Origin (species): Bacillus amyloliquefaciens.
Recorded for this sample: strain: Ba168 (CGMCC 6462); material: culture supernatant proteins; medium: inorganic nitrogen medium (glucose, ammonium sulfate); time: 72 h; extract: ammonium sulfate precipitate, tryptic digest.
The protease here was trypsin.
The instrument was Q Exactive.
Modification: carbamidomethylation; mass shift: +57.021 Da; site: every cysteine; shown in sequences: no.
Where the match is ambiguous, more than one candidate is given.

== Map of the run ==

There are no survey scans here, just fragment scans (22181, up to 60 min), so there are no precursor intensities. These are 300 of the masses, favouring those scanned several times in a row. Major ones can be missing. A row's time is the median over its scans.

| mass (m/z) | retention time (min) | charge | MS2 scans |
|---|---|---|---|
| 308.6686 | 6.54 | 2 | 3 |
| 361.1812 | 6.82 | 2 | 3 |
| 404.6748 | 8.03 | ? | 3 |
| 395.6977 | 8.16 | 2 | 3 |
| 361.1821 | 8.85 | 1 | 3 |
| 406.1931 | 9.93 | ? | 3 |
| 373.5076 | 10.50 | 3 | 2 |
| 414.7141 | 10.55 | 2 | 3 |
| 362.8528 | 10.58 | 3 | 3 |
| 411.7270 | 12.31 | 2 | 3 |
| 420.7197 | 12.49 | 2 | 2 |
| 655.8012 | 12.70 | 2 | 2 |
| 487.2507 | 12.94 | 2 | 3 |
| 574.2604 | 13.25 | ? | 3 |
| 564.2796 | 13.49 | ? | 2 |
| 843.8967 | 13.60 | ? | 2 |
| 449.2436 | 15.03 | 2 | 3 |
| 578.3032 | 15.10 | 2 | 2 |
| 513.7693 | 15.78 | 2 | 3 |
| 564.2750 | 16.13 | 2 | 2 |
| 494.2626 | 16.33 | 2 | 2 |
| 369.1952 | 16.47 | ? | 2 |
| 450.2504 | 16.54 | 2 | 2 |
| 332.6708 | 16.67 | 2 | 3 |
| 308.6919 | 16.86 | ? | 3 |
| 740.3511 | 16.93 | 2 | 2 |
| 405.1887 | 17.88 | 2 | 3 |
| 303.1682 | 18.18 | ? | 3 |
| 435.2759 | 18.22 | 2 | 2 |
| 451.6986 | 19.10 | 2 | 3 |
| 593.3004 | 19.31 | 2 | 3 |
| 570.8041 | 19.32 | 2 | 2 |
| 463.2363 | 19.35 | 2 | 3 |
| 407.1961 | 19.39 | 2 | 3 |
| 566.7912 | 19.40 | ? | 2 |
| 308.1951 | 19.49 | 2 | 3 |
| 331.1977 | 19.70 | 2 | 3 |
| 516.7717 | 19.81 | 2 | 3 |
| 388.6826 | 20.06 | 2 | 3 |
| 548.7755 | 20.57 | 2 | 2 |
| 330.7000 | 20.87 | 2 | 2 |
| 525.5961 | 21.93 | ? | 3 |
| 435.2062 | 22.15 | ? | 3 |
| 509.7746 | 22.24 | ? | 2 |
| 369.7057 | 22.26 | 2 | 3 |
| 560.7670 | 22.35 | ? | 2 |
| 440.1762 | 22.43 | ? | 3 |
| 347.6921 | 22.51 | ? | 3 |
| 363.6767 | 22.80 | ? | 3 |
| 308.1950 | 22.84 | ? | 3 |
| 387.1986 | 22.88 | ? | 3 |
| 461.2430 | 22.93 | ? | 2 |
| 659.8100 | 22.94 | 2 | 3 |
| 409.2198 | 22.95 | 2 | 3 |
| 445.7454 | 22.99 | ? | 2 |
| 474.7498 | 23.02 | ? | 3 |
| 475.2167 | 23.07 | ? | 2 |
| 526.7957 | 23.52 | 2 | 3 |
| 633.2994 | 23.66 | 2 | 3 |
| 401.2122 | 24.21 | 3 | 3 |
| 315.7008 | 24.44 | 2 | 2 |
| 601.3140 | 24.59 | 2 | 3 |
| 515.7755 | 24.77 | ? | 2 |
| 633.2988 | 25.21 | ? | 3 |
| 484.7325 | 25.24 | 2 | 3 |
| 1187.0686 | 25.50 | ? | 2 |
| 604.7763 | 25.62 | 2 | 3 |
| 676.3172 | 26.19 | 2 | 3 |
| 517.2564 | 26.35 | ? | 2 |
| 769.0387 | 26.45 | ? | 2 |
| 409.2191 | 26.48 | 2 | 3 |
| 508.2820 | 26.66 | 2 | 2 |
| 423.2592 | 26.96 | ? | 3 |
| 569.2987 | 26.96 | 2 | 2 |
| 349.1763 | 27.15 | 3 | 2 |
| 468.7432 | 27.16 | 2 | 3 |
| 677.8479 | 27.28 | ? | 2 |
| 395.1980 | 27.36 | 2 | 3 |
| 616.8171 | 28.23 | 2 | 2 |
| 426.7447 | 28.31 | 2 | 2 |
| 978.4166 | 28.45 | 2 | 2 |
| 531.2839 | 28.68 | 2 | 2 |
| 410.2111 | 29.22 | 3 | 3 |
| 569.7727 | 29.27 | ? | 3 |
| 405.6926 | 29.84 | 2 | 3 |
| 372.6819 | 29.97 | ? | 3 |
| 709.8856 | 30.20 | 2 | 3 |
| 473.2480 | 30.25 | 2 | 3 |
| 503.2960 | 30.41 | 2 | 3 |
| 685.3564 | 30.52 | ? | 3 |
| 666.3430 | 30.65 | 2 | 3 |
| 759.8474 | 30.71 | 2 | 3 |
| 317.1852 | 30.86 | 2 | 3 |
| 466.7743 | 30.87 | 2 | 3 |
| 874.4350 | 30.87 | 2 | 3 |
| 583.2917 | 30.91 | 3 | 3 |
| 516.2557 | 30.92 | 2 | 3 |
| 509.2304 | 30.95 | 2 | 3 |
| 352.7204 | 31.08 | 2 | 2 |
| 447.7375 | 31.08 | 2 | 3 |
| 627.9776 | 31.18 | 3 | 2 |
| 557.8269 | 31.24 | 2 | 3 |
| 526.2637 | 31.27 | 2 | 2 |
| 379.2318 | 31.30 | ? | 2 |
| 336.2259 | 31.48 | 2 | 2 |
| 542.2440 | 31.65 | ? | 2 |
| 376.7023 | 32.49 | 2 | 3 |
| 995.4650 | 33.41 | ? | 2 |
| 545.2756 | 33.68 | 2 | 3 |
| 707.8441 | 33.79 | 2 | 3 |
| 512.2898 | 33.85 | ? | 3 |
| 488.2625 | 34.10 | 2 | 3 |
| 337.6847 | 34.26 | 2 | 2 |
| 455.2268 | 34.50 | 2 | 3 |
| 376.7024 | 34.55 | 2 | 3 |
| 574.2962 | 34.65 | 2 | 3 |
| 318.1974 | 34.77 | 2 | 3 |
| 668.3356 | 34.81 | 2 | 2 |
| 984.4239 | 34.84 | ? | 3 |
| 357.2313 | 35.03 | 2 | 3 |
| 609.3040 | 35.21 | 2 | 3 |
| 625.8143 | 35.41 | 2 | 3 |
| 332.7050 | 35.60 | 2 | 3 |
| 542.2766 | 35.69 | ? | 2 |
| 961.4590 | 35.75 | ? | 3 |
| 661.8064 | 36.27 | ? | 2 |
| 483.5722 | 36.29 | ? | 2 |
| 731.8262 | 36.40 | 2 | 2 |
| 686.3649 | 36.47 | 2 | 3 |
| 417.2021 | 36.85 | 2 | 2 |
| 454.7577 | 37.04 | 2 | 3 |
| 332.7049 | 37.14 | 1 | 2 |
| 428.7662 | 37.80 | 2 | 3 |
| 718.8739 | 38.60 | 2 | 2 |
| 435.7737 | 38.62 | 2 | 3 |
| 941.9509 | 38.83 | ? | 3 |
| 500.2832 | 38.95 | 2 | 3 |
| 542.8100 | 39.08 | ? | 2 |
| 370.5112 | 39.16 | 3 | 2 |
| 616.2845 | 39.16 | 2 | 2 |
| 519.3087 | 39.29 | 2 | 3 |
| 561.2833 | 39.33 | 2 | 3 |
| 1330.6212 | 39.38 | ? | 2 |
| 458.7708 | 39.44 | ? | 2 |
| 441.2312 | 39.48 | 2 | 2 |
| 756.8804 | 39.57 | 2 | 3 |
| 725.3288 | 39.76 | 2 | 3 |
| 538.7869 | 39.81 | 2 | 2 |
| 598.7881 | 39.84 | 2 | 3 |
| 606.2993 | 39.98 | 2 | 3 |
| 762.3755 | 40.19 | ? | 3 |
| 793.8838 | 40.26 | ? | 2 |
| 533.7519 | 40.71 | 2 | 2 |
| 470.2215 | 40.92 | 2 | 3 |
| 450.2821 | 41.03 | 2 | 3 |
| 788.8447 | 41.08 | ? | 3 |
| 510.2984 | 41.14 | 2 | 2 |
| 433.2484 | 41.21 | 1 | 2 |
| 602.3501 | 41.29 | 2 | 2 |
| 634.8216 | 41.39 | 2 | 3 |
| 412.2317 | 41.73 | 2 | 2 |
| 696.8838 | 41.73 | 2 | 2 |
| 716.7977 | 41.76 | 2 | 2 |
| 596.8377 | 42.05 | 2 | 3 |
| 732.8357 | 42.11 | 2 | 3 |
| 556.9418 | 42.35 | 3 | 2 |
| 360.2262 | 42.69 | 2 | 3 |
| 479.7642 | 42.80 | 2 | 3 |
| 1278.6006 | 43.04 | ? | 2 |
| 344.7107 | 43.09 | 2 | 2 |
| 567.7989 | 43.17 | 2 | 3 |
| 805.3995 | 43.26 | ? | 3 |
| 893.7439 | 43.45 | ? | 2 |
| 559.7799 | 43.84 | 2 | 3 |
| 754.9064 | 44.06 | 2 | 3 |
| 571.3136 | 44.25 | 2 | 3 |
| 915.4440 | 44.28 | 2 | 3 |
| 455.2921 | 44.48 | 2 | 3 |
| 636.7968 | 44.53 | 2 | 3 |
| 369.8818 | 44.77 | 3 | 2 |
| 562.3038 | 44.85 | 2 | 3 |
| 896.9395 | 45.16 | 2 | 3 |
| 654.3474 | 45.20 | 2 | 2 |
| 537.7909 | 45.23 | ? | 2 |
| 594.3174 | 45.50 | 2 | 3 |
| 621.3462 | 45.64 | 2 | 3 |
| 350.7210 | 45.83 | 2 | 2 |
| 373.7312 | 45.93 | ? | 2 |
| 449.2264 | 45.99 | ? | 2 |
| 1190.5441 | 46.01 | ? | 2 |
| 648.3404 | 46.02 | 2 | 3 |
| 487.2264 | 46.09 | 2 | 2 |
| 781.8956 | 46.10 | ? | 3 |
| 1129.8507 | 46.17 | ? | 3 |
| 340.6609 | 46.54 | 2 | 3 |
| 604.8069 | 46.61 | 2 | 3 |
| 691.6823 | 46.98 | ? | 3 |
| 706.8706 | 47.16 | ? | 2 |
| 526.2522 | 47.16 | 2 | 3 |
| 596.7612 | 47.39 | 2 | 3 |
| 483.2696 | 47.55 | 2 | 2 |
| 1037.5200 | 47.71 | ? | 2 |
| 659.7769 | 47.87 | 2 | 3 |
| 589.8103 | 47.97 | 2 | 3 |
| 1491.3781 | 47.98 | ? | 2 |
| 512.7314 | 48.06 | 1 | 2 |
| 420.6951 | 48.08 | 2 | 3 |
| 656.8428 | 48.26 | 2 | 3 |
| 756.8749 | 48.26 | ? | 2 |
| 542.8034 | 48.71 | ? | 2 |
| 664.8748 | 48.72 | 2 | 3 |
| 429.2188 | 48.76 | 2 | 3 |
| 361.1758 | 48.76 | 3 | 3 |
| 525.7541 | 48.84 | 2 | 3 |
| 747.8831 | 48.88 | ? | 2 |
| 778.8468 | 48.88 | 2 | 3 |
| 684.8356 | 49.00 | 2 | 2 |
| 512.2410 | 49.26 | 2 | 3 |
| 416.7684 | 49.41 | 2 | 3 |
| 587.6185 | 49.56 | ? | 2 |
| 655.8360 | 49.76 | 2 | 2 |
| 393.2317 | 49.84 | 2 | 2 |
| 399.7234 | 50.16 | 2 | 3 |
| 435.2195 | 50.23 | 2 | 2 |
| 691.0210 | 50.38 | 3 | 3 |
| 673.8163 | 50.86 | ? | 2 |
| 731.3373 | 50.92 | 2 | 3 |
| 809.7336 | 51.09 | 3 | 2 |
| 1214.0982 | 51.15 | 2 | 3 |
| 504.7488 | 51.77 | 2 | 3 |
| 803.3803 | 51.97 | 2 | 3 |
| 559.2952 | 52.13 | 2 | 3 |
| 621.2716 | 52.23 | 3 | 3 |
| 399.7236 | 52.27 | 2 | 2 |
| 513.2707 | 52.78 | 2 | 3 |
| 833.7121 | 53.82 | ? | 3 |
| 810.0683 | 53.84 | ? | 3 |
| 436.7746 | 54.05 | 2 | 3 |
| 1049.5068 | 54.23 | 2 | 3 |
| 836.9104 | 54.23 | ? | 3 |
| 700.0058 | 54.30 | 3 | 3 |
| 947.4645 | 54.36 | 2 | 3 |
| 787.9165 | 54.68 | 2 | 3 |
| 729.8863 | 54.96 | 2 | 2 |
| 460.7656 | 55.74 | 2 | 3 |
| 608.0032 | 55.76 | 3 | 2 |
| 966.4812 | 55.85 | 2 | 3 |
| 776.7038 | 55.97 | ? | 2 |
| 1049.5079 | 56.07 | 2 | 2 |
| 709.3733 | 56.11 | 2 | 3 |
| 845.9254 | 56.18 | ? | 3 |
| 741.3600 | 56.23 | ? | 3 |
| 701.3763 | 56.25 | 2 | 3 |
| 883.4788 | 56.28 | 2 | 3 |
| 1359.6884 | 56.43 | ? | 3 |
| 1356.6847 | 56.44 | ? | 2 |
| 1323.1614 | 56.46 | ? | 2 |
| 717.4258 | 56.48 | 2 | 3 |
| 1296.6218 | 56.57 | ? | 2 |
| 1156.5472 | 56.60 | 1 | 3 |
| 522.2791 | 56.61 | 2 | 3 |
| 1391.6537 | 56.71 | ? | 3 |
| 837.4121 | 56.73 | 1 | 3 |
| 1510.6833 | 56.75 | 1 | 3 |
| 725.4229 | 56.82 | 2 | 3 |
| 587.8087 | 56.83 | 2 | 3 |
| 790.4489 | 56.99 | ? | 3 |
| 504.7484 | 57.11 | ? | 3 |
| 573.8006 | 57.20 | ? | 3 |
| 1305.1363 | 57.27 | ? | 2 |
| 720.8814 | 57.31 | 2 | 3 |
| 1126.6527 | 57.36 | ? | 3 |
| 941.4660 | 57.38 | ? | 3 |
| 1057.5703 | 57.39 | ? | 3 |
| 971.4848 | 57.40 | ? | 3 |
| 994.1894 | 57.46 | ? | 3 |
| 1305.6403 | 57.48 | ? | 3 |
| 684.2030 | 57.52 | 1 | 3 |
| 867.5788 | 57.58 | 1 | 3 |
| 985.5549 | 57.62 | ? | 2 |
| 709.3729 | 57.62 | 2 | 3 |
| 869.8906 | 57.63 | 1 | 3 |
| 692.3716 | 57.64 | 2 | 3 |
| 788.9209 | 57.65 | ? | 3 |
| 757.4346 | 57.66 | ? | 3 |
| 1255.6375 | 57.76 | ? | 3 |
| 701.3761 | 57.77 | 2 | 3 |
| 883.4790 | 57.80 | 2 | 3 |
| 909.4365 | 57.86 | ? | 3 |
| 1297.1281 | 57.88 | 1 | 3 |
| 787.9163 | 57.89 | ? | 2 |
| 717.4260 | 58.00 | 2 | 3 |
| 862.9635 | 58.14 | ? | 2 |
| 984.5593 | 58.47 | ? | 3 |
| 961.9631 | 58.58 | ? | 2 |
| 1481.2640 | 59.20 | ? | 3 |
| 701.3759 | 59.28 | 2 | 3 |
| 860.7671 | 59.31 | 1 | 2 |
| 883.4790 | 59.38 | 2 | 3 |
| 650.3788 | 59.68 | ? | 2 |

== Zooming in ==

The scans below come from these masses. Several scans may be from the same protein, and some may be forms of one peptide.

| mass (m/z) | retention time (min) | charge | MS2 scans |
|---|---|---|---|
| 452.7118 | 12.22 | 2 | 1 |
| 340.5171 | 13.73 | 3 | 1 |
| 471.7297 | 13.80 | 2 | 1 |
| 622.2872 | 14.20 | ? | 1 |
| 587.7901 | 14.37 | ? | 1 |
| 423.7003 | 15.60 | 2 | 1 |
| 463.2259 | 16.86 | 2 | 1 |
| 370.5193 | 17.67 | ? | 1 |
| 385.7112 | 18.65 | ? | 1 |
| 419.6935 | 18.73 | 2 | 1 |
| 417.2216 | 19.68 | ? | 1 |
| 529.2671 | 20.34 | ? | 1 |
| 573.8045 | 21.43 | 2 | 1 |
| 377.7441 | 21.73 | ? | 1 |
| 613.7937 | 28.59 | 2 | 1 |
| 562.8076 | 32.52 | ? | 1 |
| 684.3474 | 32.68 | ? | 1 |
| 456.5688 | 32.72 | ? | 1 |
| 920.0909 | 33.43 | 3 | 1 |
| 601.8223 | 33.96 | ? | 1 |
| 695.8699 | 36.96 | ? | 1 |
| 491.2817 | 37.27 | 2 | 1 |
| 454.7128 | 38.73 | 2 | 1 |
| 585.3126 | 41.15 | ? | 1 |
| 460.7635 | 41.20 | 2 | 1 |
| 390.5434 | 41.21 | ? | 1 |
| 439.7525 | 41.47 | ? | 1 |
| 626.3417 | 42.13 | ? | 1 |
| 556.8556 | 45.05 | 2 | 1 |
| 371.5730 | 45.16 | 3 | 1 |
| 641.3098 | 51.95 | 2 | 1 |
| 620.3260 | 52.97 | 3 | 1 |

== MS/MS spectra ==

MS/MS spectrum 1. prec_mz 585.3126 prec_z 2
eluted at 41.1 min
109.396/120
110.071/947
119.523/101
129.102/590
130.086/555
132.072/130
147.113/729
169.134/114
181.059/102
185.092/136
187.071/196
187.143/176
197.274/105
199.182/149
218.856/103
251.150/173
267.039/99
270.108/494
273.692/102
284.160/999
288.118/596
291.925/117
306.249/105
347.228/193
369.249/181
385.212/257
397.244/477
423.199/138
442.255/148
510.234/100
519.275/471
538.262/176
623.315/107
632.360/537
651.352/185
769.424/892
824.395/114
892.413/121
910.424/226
Leading candidate: ADTLHLGDSLK
Estimated probability: 0.99
Peak assignments: 110.071: H immonium; 129.102: y1-18; 130.086: y1-17; 147.113: y1; 187.071: b2; 251.150: internal-LH; 270.108: b3-18; 288.118: b3; 347.228: y3; 385.212: y7^2; 423.199: internal-HLGD; 519.275: y5; 538.262: b5; 632.360: y6; 651.352: b6; 769.424: y7; 892.413: b9-18; 910.424: b9

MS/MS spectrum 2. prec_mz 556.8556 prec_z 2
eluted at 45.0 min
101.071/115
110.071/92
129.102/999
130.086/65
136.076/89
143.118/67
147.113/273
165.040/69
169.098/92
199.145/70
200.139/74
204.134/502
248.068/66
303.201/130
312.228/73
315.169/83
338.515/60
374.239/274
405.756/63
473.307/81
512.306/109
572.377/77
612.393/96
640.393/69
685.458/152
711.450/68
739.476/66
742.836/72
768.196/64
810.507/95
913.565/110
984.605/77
Leading candidate: KADILVVAVGK
Estimated probability: 0.99
Peak assignments: 129.102: y1-18; 130.086: y1-17; 147.113: y1; 199.145: internal-VV; 200.139: b2; 204.134: y2; 303.201: y3; 312.228: internal-LVV; 315.169: b3; 374.239: y4; 405.756: b8^2; 473.307: y5; 572.377: y6; 640.393: b6; 685.458: y7; 739.476: b7; 810.507: b8; 913.565: y9; 984.605: y10

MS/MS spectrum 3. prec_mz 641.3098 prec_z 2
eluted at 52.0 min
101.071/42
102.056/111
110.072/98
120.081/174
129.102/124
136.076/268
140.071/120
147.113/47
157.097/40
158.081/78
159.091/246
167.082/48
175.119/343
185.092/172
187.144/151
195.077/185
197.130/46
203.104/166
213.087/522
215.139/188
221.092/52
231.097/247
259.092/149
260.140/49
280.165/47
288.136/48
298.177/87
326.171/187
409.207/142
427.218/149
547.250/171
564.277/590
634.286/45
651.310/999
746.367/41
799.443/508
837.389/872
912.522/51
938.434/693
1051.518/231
Leading candidate: ETLTWSPYER
Estimated probability: 0.99
Peak assignments: 102.056: a1; 136.076: Y immonium; 157.097: internal-SP-28; 159.091: W immonium; 167.082: internal-SP-18; 175.119: y1; 185.092: internal-SP; 187.144: internal-TL-28; 197.130: internal-TL-18; 203.104: a2; 213.087: b2-18; 215.139: internal-TL; 231.097: b2; 260.140: internal-TW-28; 288.136: internal-TW; 326.171: b3-18; 427.218: b4-18; 547.250: y4-17; 564.277: y4; 634.286: y5-17; 651.310: y5; 837.389: y6; 938.434: y7; 1051.518: y8

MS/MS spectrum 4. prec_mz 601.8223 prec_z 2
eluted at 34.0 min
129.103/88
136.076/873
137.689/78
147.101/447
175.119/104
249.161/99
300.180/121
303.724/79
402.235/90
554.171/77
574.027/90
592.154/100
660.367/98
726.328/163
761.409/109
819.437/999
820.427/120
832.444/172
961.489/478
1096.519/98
Leading candidate: IQEATGLSVER
Estimated probability: 0.99
Peak assignments: 175.119: y1; 660.367: y6; 761.409: y7; 832.444: y8; 961.489: y9

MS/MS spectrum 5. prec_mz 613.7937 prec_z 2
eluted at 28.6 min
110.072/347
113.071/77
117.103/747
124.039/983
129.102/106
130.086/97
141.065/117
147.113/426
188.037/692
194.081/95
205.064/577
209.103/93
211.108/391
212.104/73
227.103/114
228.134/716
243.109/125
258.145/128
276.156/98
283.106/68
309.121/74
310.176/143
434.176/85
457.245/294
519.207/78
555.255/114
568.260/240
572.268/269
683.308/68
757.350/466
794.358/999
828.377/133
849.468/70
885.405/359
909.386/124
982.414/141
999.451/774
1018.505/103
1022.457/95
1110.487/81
Leading candidate: VQNGAGQDFYK
Estimated probability: 0.99
Peak assignments: 129.102: y1-18; 130.086: y1-17; 147.113: y1; 211.108: b2-17; 228.134: b2; 243.109: internal-QN; 310.176: y2; 457.245: y3; 555.255: y4-17; 572.268: y4; 683.308: y5-17; 757.350: y6; 828.377: y7; 885.405: y8; 982.414: y9-17; 999.451: y9; 1110.487: y10-17

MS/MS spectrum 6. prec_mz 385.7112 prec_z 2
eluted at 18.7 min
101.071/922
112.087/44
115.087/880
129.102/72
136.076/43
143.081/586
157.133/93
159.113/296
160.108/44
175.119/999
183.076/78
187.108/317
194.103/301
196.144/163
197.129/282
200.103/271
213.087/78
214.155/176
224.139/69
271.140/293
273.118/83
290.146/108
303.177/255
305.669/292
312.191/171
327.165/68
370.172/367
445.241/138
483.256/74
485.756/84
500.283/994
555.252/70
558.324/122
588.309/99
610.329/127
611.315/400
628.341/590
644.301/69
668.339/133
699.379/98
Leading candidate: AAQLPDR
Estimated probability: 0.99
Peak assignments: 101.071: Q immonium; 112.087: R-17 immonium; 115.087: a2; 143.081: b2; 175.119: y1; 200.103: internal-AQ; 213.087: internal-PD; 271.140: b3; 273.118: y2-17; 290.146: y2; 305.669: y5-18^2; 370.172: y3-17; 483.256: y4-17; 500.283: y4; 610.329: y5-18; 611.315: y5-17; 628.341: y5; 699.379: y6

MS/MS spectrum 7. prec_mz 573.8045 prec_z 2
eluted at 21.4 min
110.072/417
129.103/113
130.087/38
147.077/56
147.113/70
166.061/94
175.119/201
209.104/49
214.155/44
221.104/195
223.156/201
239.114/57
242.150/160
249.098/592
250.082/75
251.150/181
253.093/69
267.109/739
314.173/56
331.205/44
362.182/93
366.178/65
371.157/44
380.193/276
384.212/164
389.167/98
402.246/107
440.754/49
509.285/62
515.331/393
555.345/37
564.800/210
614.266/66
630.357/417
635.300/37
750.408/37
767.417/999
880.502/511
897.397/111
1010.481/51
Leading candidate: EHIHDIAGVR
Estimated probability: 0.99
Peak assignments: 110.072: H immonium; 175.119: y1; 223.156: internal-HI-28; 239.114: a2; 242.150: internal-IAG; 249.098: b2-18; 251.150: internal-HI; 253.093: internal-HD; 267.109: b2; 362.182: b3-18; 366.178: internal-IHD; 380.193: b3; 384.212: y7^2; 402.246: y4; 440.754: y8^2; 509.285: y9^2; 515.331: y5; 564.800: precursor-18^2; 614.266: b5-18; 630.357: y6; 767.417: y7; 880.502: y8

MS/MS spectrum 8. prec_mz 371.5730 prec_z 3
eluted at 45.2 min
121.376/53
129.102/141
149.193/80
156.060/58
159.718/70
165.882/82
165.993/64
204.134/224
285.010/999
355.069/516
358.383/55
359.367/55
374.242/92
Leading candidate: KADILVVAVGK
Estimated probability: 0.60
Peak assignments: 129.102: y1-18; 204.134: y2; 374.242: y4

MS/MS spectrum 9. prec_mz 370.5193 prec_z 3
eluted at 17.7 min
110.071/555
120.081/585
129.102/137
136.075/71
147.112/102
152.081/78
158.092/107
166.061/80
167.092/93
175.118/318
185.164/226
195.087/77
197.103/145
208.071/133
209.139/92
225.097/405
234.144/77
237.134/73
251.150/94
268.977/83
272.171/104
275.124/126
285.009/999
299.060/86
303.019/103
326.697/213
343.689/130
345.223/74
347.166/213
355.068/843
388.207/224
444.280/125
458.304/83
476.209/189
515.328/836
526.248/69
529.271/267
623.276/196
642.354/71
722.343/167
Leading candidate: IHHVFEGDR
Estimated probability: 0.99
Peak assignments: 110.071: H immonium; 120.081: F immonium; 158.092: y1-17; 175.118: y1; 251.150: b2; 347.166: y3; 388.207: b3; 476.209: y4; 623.276: y5; 722.343: y6

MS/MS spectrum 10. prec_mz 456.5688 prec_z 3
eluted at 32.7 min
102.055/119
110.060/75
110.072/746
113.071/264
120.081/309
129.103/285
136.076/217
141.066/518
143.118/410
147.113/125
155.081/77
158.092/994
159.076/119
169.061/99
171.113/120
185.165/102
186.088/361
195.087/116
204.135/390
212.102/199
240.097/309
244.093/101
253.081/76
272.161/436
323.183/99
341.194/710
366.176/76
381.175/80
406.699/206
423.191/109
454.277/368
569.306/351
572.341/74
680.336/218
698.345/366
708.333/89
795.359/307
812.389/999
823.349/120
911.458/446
Leading candidate: NATGLVNEDLHGK
Estimated probability: 0.99
Peak assignments: 102.055: E immonium; 110.072: H immonium; 129.103: y1-18; 141.066: internal-TG-18; 143.118: internal-GL-28; 147.113: y1; 158.092: a2; 159.076: internal-TG; 169.061: b2-17; 171.113: internal-GL; 186.088: b2; 195.087: internal-HG; 204.135: y2; 244.093: internal-NE; 272.161: internal-TGL; 323.183: y3-18; 341.194: y3; 366.176: internal-DLH; 406.699: y7^2; 454.277: y4; 569.306: y5; 680.336: y6-18; 698.345: y6; 795.359: y7-17; 812.389: y7; 911.458: y8

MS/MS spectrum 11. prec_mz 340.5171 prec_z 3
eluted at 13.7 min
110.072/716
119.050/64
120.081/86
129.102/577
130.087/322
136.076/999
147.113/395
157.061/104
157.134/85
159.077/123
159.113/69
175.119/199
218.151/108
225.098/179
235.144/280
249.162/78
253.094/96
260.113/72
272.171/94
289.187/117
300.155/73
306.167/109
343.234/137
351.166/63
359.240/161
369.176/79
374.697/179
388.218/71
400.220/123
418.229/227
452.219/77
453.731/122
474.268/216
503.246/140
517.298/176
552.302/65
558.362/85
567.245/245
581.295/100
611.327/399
Leading candidate: IASHHDALR
Estimated probability: 0.95
Peak assignments: 110.072: H immonium; 157.134: a2; 175.119: y1; 300.155: internal-DAL; 306.167: y5^2; 359.240: y3; 374.697: y6^2; 453.731: y8^2; 474.268: y4; 611.327: y5

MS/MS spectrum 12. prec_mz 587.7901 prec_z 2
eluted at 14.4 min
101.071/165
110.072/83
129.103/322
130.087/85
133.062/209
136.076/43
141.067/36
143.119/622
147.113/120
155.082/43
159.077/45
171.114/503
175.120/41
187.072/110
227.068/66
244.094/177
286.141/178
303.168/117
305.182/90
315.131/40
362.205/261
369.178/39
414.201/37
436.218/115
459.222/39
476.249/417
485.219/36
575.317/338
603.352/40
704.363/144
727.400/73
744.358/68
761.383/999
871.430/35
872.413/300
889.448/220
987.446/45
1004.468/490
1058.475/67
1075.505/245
Leading candidate: VADQGEVNGGTK
Estimated probability: 0.99
Peak assignments: 101.071: Q immonium; 129.103: y1-18; 130.087: y1-17; 141.067: internal-GT-18; 143.119: a2; 147.113: y1; 159.077: internal-GT; 171.114: b2; 187.072: internal-AD; 244.094: internal-DQ; 286.141: b3; 305.182: y3; 315.131: internal-ADQ; 362.205: y4; 414.201: b4; 436.218: y9-18^2; 459.222: y5-17; 476.249: y5; 575.317: y6; 704.363: y7; 744.358: y8-17; 761.383: y8; 871.430: y9-18; 872.413: y9-17; 889.448: y9; 987.446: y10-17; 1004.468: y10; 1058.475: y11-17; 1075.505: y11

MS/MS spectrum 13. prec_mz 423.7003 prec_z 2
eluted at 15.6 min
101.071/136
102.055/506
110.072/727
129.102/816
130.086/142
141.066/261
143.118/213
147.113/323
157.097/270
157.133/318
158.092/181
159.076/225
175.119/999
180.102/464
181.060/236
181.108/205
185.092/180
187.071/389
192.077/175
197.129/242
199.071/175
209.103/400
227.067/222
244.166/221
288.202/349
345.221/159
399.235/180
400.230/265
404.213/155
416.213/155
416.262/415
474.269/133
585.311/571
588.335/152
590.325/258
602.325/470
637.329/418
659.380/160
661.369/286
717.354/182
Leading candidate: EDGEQLR
Estimated probability: 0.95
Peak assignments: 101.071: Q immonium; 102.055: a1; 158.092: y1-17; 175.119: y1; 227.067: b2-18; 288.202: y2; 399.235: y3-17; 416.262: y3; 602.325: y5; 717.354: y6

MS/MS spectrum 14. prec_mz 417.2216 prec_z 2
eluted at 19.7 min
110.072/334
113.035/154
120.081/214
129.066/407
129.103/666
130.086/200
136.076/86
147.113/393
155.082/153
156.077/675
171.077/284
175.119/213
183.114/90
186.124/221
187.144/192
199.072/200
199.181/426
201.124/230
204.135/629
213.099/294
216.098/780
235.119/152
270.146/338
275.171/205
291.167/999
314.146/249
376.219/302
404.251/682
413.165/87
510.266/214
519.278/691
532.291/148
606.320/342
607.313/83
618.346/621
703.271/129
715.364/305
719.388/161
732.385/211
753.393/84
Leading candidate: TNVDLSGK
Estimated probability: 0.99
Peak assignments: 129.103: y1-18; 130.086: y1-17; 147.113: y1; 183.114: internal-LS-18; 186.124: y2-18; 199.072: b2-17; 201.124: internal-LS; 204.135: y2; 216.098: b2; 291.167: y3; 404.251: y4; 413.165: b4-17; 519.278: y5; 618.346: y6; 715.364: y7-17; 732.385: y7

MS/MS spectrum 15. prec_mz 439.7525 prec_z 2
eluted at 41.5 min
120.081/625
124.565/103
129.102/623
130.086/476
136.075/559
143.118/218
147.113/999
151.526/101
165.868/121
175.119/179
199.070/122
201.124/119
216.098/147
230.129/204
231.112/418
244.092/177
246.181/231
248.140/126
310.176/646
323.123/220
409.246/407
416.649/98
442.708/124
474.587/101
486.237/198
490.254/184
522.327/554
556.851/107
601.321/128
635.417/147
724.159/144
Leading candidate: NELLVYK
Estimated probability: 0.99
Peak assignments: 129.102: y1-18; 130.086: y1-17; 136.075: Y immonium; 147.113: y1; 216.098: a2; 244.092: b2; 310.176: y2; 409.246: y3; 522.327: y4; 635.417: y5

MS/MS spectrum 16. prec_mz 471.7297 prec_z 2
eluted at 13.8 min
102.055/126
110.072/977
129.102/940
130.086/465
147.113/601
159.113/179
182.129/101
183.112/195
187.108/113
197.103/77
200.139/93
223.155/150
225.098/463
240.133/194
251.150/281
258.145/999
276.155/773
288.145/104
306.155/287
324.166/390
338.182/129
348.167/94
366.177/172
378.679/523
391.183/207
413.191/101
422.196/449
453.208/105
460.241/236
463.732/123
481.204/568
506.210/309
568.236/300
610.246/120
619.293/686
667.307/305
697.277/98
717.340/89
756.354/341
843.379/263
Leading candidate: VSHLDDEK
Estimated probability: 0.99
Peak assignments: 102.055: E immonium; 110.072: H immonium; 129.102: y1-18; 130.086: y1-17; 147.113: y1; 159.113: a2; 187.108: b2; 197.103: internal-SH-28; 223.155: internal-HL-28; 225.098: internal-SH; 251.150: internal-HL; 258.145: y2-18; 276.155: y2; 306.155: b3-18; 324.166: b3; 338.182: internal-SHL; 366.177: internal-HLD; 378.679: y6^2; 391.183: y3; 413.191: y7-18^2; 422.196: y7^2; 453.208: internal-SHLD; 481.204: internal-HLDD; 506.210: y4; 619.293: y5; 667.307: b6; 756.354: y6; 843.379: y7

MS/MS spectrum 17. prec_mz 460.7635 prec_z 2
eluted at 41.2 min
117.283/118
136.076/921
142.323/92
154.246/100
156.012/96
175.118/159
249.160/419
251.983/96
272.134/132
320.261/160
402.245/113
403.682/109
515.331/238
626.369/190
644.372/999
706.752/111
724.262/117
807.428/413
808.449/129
Leading candidate: IYEIINR
Estimated probability: 0.99
Peak assignments: 136.076: Y immonium; 175.118: y1; 249.160: a2; 272.134: y2-17; 402.245: y3; 515.331: y4; 626.369: y5-18; 644.372: y5; 807.428: y6

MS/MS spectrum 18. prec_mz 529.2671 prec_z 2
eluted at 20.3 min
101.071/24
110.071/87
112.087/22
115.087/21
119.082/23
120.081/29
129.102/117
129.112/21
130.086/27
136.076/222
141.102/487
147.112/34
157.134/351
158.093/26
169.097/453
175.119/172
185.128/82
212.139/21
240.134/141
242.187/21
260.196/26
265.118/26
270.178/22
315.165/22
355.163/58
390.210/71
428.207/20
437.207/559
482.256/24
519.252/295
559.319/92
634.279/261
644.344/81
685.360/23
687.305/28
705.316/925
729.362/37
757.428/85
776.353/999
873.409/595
Leading candidate: ALPAADENTR
Estimated probability: 0.99
Peak assignments: 112.087: R-17 immonium; 129.112: R immonium; 141.102: internal-PA-28; 157.134: a2; 158.093: y1-17; 169.097: internal-PA; 175.119: y1; 185.128: b2; 240.134: internal-PAA; 355.163: internal-PAAD; 390.210: y3; 437.207: y8^2; 519.252: y4; 634.279: y5; 687.305: y6-18; 705.316: y6; 776.353: y7; 873.409: y8

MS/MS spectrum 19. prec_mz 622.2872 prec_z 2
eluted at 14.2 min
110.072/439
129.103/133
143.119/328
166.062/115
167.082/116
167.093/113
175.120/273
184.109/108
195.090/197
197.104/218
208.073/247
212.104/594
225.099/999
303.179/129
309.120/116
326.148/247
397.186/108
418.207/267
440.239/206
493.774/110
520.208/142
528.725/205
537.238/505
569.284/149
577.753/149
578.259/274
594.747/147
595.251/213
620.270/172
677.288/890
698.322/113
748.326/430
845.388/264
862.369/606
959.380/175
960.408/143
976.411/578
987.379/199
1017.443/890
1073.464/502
Leading candidate: AVPNNAGSDNER
Estimated probability: 0.99
Peak assignments: 143.119: a2; 175.120: y1; 184.109: internal-PN-28; 212.104: internal-PN; 326.148: internal-PNN; 397.186: internal-PNNA; 418.207: y3; 528.725: y10-17^2; 537.238: y10^2; 578.259: y11-17^2; 620.270: y5; 677.288: y6; 748.326: y7; 862.369: y8; 959.380: y9-17; 976.411: y9; 1073.464: y10

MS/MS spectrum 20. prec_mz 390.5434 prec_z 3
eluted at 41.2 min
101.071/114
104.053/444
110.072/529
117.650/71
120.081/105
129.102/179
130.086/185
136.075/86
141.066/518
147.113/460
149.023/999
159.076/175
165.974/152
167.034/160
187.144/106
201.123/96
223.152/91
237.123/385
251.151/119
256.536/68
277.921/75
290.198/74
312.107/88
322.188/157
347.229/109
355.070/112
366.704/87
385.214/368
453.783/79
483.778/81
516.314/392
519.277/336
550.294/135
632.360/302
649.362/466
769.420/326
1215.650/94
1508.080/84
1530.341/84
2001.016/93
The same neutral mass as scan 1, at another charge and at about the same time. Recurring here: that scan's y1, y3, y5, y6, y7 and y7^2.
Leading candidate: ADTLHLGDSLK
Estimated probability: 0.99
Peak assignments: 110.072: H immonium; 129.102: y1-18; 130.086: y1-17; 147.113: y1; 159.076: a2; 347.229: y3; 385.214: y7^2; 519.277: y5; 632.360: y6; 769.420: y7

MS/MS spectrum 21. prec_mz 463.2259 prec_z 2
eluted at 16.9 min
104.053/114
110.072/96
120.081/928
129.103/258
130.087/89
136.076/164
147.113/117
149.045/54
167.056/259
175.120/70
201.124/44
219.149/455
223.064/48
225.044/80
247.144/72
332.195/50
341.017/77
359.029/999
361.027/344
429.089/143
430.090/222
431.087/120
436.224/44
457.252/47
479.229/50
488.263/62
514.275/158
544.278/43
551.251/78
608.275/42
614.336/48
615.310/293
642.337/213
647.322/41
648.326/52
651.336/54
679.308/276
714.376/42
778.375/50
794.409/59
Leading candidate: FVAEM[Oxidation]NAK
Estimated probability: 0.99
Peak assignments: 104.053: M immonium; 120.081: F immonium; 129.103: y1-18; 130.087: y1-17; 147.113: y1; 201.124: y2-17; 219.149: a2; 247.144: b2; 332.195: y3; 479.229: y4; 608.275: y5; 615.310: y6-64; 679.308: y6; 714.376: y7-64; 778.375: y7
Probably mixed in: RPYAPGPHGPGQR (3+), giving 175.120: y1; 457.252: y4; 488.263: b4; 514.275: y5; 642.337: b6; 651.336: y6

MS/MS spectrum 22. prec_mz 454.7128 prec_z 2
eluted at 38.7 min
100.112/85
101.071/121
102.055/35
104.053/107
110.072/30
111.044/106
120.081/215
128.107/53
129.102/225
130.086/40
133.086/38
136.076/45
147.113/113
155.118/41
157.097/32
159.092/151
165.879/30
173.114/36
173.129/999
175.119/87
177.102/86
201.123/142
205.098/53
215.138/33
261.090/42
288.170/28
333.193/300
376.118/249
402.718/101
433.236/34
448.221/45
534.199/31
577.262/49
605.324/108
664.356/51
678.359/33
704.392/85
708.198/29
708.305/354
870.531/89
Leading candidate: TVMEDWK
Estimated probability: 0.99
Peak assignments: 102.055: E immonium; 104.053: M immonium; 129.102: y1-18; 130.086: y1-17; 147.113: y1; 159.092: W immonium; 173.129: a2; 201.123: b2; 261.090: internal-ME; 333.193: y2; 376.118: internal-MED; 448.221: y3; 577.262: y4; 708.305: y5

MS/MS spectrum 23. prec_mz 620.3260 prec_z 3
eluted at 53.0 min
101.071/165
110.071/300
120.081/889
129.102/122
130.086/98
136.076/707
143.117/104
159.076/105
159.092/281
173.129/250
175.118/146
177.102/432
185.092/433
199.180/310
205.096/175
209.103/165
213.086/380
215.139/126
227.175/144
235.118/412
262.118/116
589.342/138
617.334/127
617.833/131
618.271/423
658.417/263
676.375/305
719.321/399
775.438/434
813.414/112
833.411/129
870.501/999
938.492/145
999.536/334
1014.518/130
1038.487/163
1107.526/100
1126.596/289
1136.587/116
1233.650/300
Leading candidate: DPLTAQPHEPDVSALIR
Estimated probability: 0.90
Peak assignments: 101.071: Q immonium; 110.071: H immonium; 175.118: y1; 185.092: a2; 213.086: b2; 617.334: y11^2; 617.833: y11^2+i; 658.417: y6; 870.501: y8; 999.536: y9; 1136.587: y10; 1233.650: y11

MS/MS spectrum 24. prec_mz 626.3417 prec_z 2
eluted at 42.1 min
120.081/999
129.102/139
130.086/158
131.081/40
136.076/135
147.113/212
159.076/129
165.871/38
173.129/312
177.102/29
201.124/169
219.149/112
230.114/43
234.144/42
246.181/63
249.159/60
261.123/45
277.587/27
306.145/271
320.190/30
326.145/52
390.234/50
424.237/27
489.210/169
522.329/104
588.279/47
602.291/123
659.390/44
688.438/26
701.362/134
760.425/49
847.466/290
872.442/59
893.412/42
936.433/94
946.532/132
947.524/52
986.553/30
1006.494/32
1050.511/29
Leading candidate: TGFVSTHYIVK
Estimated probability: 0.99
Peak assignments: 120.081: F immonium; 129.102: y1-18; 130.086: y1-17; 131.081: a2; 136.076: Y immonium; 147.113: y1; 159.076: b2; 246.181: y2; 306.145: b3; 326.145: internal-STH; 424.237: y7^2; 489.210: internal-STHY; 522.329: y4; 659.390: y5; 760.425: y6; 847.466: y7; 893.412: b8; 946.532: y8; 1006.494: b9

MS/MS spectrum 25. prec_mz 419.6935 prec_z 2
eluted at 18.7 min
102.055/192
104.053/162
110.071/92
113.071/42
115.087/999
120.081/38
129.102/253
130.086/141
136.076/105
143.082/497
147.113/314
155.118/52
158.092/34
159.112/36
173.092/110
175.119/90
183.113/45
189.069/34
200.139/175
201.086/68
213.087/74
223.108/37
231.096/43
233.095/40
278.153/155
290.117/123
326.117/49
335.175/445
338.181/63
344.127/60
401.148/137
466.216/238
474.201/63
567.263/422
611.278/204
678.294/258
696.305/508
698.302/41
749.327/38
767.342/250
Leading candidate: AAETMGMK
Estimated probability: 0.99
Peak assignments: 102.055: E immonium; 104.053: M immonium; 115.087: a2; 129.102: y1-18; 130.086: y1-17; 143.082: b2; 147.113: y1; 173.092: internal-AE-28; 189.069: internal-MG; 201.086: internal-AE; 213.087: internal-ET-18; 231.096: internal-ET; 233.095: internal-TM; 278.153: y2; 290.117: internal-TMG; 335.175: y3; 466.216: y4; 567.263: y5; 678.294: y6-18; 696.305: y6; 749.327: y7-18; 767.342: y7

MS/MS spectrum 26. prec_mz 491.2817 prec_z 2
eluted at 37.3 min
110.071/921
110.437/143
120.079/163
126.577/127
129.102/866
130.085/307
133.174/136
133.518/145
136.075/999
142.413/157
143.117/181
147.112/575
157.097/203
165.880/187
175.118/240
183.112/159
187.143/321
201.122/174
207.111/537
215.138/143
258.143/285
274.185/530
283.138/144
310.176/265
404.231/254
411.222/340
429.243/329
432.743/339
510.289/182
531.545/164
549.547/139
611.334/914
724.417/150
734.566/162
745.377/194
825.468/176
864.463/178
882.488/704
Leading candidate: VGTLTVTYK
Estimated probability: 0.90
Peak assignments: 129.102: a2; 130.085: y1-17; 136.075: Y immonium; 147.112: y1; 157.097: b2; 183.112: internal-TV-18; 187.143: internal-TL-28; 201.122: internal-TV; 215.138: internal-TL; 258.143: b3; 310.176: y2; 404.231: y7-18^2; 411.222: y3; 432.743: y8-18^2; 510.289: y4; 611.334: y5; 724.417: y6; 825.468: y7; 882.488: y8

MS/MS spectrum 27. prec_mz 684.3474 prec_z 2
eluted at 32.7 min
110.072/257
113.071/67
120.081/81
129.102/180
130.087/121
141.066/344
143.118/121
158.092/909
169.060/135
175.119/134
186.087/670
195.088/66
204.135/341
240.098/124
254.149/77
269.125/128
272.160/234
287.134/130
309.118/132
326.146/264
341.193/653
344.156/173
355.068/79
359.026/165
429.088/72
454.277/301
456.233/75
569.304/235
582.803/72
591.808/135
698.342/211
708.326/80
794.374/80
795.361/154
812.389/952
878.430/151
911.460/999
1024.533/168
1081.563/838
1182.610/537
Same neutral mass as scan 10, in a different charge state and at about the same time. The peaks in common include scan 10's b2, y2, y3, y4, y5, y6, y7 and y8.
Leading candidate: NATGLVNEDLHGK
Estimated probability: 0.99
Peak assignments: 110.072: H immonium; 129.102: y1-18; 130.087: y1-17; 158.092: a2; 169.060: b2-17; 186.087: b2; 195.088: internal-HG; 204.135: y2; 254.149: internal-TGL-18; 269.125: b3-18; 272.160: internal-TGL; 287.134: b3; 326.146: b4-18; 341.193: y3; 344.156: b4; 454.277: y4; 456.233: y8^2; 569.304: y5; 582.803: y11-18^2; 591.808: y11^2; 698.342: y6; 794.374: y7-18; 795.361: y7-17; 812.389: y7; 911.460: y8; 1024.533: y9; 1081.563: y10; 1182.610: y11

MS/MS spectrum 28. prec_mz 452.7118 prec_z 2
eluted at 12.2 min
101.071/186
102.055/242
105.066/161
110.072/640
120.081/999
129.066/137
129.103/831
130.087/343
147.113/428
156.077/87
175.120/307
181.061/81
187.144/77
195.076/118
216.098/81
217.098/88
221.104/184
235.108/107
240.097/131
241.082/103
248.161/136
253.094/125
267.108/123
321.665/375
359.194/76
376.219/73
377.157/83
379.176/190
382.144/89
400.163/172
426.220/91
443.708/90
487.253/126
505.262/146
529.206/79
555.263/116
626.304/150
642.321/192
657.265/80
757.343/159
Leading candidate: FDHEQTK
Estimated probability: 0.99
Peak assignments: 101.071: Q immonium; 102.055: E immonium; 110.072: H immonium; 120.081: F immonium; 129.103: y1-18; 130.087: y1-17; 147.113: y1; 235.108: a2; 248.161: y2; 253.094: internal-DH; 267.108: internal-HE; 321.665: y5^2; 359.194: y3-17; 376.219: y3; 379.176: y6^2; 400.163: b3; 443.708: precursor-18^2; 487.253: y4-18; 505.262: y4; 529.206: b4; 642.321: y5; 657.265: b5; 757.343: y6

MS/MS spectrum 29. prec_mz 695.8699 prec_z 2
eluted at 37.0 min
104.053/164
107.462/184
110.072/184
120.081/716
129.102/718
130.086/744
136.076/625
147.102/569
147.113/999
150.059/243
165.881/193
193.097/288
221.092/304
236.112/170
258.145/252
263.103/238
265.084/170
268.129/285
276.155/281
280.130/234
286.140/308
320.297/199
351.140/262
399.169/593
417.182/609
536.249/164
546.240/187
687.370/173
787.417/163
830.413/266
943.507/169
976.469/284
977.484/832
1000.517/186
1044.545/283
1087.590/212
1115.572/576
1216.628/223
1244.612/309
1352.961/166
Leading candidate: GYLNRPELTAEK
Estimated probability: 0.98
Peak assignments: 129.102: y1-18; 130.086: y1-17; 136.076: Y immonium; 147.113: y1; 193.097: a2; 221.092: b2; 258.145: y2-18; 276.155: y2; 787.417: y7; 830.413: b7; 943.507: b8; 1044.545: b9; 1087.590: a10; 1115.572: b10; 1216.628: a11; 1244.612: b11

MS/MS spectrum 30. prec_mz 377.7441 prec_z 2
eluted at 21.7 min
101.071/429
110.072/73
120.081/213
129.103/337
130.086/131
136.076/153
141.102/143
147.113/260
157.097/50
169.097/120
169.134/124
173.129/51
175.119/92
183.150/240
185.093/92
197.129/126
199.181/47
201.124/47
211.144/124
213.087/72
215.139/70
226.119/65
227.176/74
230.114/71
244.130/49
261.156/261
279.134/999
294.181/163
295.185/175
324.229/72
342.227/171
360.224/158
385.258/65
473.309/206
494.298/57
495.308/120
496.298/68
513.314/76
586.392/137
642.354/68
Leading candidate: APIIVNK
Estimated probability: 0.50
Close rivals: APLIVNK, 0.50
Peak assignments, assuming the first: 129.103: y1-18; 130.086: y1-17; 141.102: a2; 147.113: y1; 169.097: b2; 244.130: y2-17; 261.156: y2; 324.229: internal-PII; 342.227: y6^2; 360.224: y3; 473.309: y4; 586.392: y5

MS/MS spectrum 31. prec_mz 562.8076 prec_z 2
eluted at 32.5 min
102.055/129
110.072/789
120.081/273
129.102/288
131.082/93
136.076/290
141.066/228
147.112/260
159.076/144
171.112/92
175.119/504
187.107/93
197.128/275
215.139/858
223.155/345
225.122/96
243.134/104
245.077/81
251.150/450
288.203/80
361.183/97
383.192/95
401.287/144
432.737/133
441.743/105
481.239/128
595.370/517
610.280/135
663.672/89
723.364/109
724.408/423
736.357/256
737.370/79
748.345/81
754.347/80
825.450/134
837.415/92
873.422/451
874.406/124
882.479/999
Leading candidate: ELGTEGHLIR
Estimated probability: 0.99
Peak assignments: 102.055: a1; 110.072: H immonium; 131.082: internal-GT-28; 141.066: internal-GT-18; 159.076: internal-GT; 171.112: internal-LG; 175.119: y1; 215.139: a2; 223.155: internal-HL-28; 225.122: b2-18; 243.134: b2; 251.150: internal-HL; 288.203: y2; 383.192: b4-18; 401.287: y3; 432.737: y8-18^2; 441.743: y8^2; 595.370: y5; 724.408: y6; 825.450: y7; 837.415: b8; 882.479: y8

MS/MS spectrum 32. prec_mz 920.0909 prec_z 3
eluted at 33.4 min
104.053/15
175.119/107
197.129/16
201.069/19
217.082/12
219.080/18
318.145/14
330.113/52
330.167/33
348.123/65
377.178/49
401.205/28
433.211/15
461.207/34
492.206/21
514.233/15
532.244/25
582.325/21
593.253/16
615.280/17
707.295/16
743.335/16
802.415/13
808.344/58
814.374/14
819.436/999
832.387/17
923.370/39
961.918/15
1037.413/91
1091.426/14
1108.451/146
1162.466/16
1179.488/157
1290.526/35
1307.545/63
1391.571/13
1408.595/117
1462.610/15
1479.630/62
Leading candidate: no peptide assigned

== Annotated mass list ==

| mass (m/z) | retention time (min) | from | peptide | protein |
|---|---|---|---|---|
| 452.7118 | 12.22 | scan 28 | FDHEQTK | bmyB |
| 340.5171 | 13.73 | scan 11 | IASHHDALR | bmyB |
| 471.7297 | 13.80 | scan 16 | VSHLDDEK | srfAD |
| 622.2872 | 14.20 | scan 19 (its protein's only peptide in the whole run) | AVPNNAGSDNER | histidine kinase (A0AAP3YCF2) (rests on one peptide) |
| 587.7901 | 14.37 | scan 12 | VADQGEVNGGTK | bmyB |
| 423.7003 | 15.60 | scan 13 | EDGEQLR | Sugar dehydratase (A0AAP3YB37) |
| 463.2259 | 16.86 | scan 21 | FVAEM[Oxidation]NAK | serine-type D-Ala-D-Ala carboxypeptidase (A0A0E3GJ59) |
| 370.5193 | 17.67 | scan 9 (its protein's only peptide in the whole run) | IHHVFEGDR | Dihydrofolate reductase (A0AAP7N803) (rests on one peptide) |
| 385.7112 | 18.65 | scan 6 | AAQLPDR | pepF |
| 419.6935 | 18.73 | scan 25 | AAETMGMK | folD |
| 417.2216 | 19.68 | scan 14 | TNVDLSGK | folD |
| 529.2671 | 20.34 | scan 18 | ALPAADENTR | bmyB |
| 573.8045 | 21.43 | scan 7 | EHIHDIAGVR | GTP diphosphokinase (A0AAP7TBB3) |
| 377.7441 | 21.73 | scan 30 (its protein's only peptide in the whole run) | APIIVNK (I or L uncertain) | MFS transporter (A0AAP7TBN8) (rests on one peptide) |
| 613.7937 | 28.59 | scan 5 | VQNGAGQDFYK | Sugar dehydratase (A0AAP3YB37) |
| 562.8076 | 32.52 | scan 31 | ELGTEGHLIR | disA |
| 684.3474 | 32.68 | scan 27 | NATGLVNEDLHGK | serine-type D-Ala-D-Ala carboxypeptidase (A0A0E3GJ59) |
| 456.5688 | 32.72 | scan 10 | NATGLVNEDLHGK | serine-type D-Ala-D-Ala carboxypeptidase (A0A0E3GJ59) |
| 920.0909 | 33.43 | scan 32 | not assigned | - |
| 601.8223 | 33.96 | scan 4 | IQEATGLSVER | mgsA |
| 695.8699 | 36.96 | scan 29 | GYLNRPELTAEK | bmyB |
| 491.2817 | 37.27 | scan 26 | VGTLTVTYK | serine-type D-Ala-D-Ala carboxypeptidase (A0A0E3GJ59) |
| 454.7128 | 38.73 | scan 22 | TVMEDWK | GTP diphosphokinase (A0AAP7TBB3) |
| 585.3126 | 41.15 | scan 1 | ADTLHLGDSLK | SH3 domain-containing protein (A0AAP3YDQ5) |
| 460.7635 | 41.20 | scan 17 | IYEIINR | srfAD |
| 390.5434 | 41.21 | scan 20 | ADTLHLGDSLK | SH3 domain-containing protein (A0AAP3YDQ5) |
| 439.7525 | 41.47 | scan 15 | NELLVYK | GTP diphosphokinase (A0AAP7TBB3) |
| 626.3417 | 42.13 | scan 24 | TGFVSTHYIVK | SH3 domain-containing protein (A0AAP3YDQ5) |
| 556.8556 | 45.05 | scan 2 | KADILVVAVGK | folD |
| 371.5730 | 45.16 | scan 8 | KADILVVAVGK (uncertain) | folD, if the peptide is right |
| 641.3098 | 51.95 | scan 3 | ETLTWSPYER | Sugar dehydratase (A0AAP3YB37) |
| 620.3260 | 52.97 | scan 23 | DPLTAQPHEPDVSALIR | mgsA |

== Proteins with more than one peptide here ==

- Scans 1, 20 and 24: 2 peptides of SH3 domain-containing protein (PV946_06085, A0AAP3YDQ5). These scans cover residues 70-80 and 99-109 of its 177 residues.
- Scans 2, 14 and 25: 3 peptides of Bifunctional protein FolD (folD, A0A9Q3QFP8). These scans cover residues 56-63, 152-159 and 201-211 of its 283 residues. Scan 8 may belong here too.
- Scans 3, 5 and 13: 3 peptides of Sugar dehydratase (PV946_01495, A0AAP3YB37). These scans cover residues 186-195, 201-211 and 283-289 of its 354 residues.
- Scans 4 and 23: 2 peptides of Methylglyoxal synthase (mgsA, A0AAP7N5Z7). These scans cover residues 41-51 and 80-96 of its 137 residues.
- Scans 7, 15 and 22: 3 peptides of GTP diphosphokinase (BKP66_06660, A0AAP7TBB3). These scans cover residues 13-26 and 83-92 of its 210 residues.
- Scans 10, 21, 26 and 27: 3 peptides of serine-type D-Ala-D-Ala carboxypeptidase (A0A0E3GJ59). These scans cover residues 151-158, 171-183 and 379-387 of its 443 residues.
- Scans 11, 12, 18, 28 and 29: 5 peptides of BmyB protein (bmyB, Q70JZ9). These scans cover residues 748-757, 840-851, 894-902, 2123-2134 and 3051-3057 of its 5363 residues.
- Scans 16 and 17: 2 peptides of SrfAD (srfAD, C4P929). These scans cover residues 124-131 and 230-236 of its 243 residues.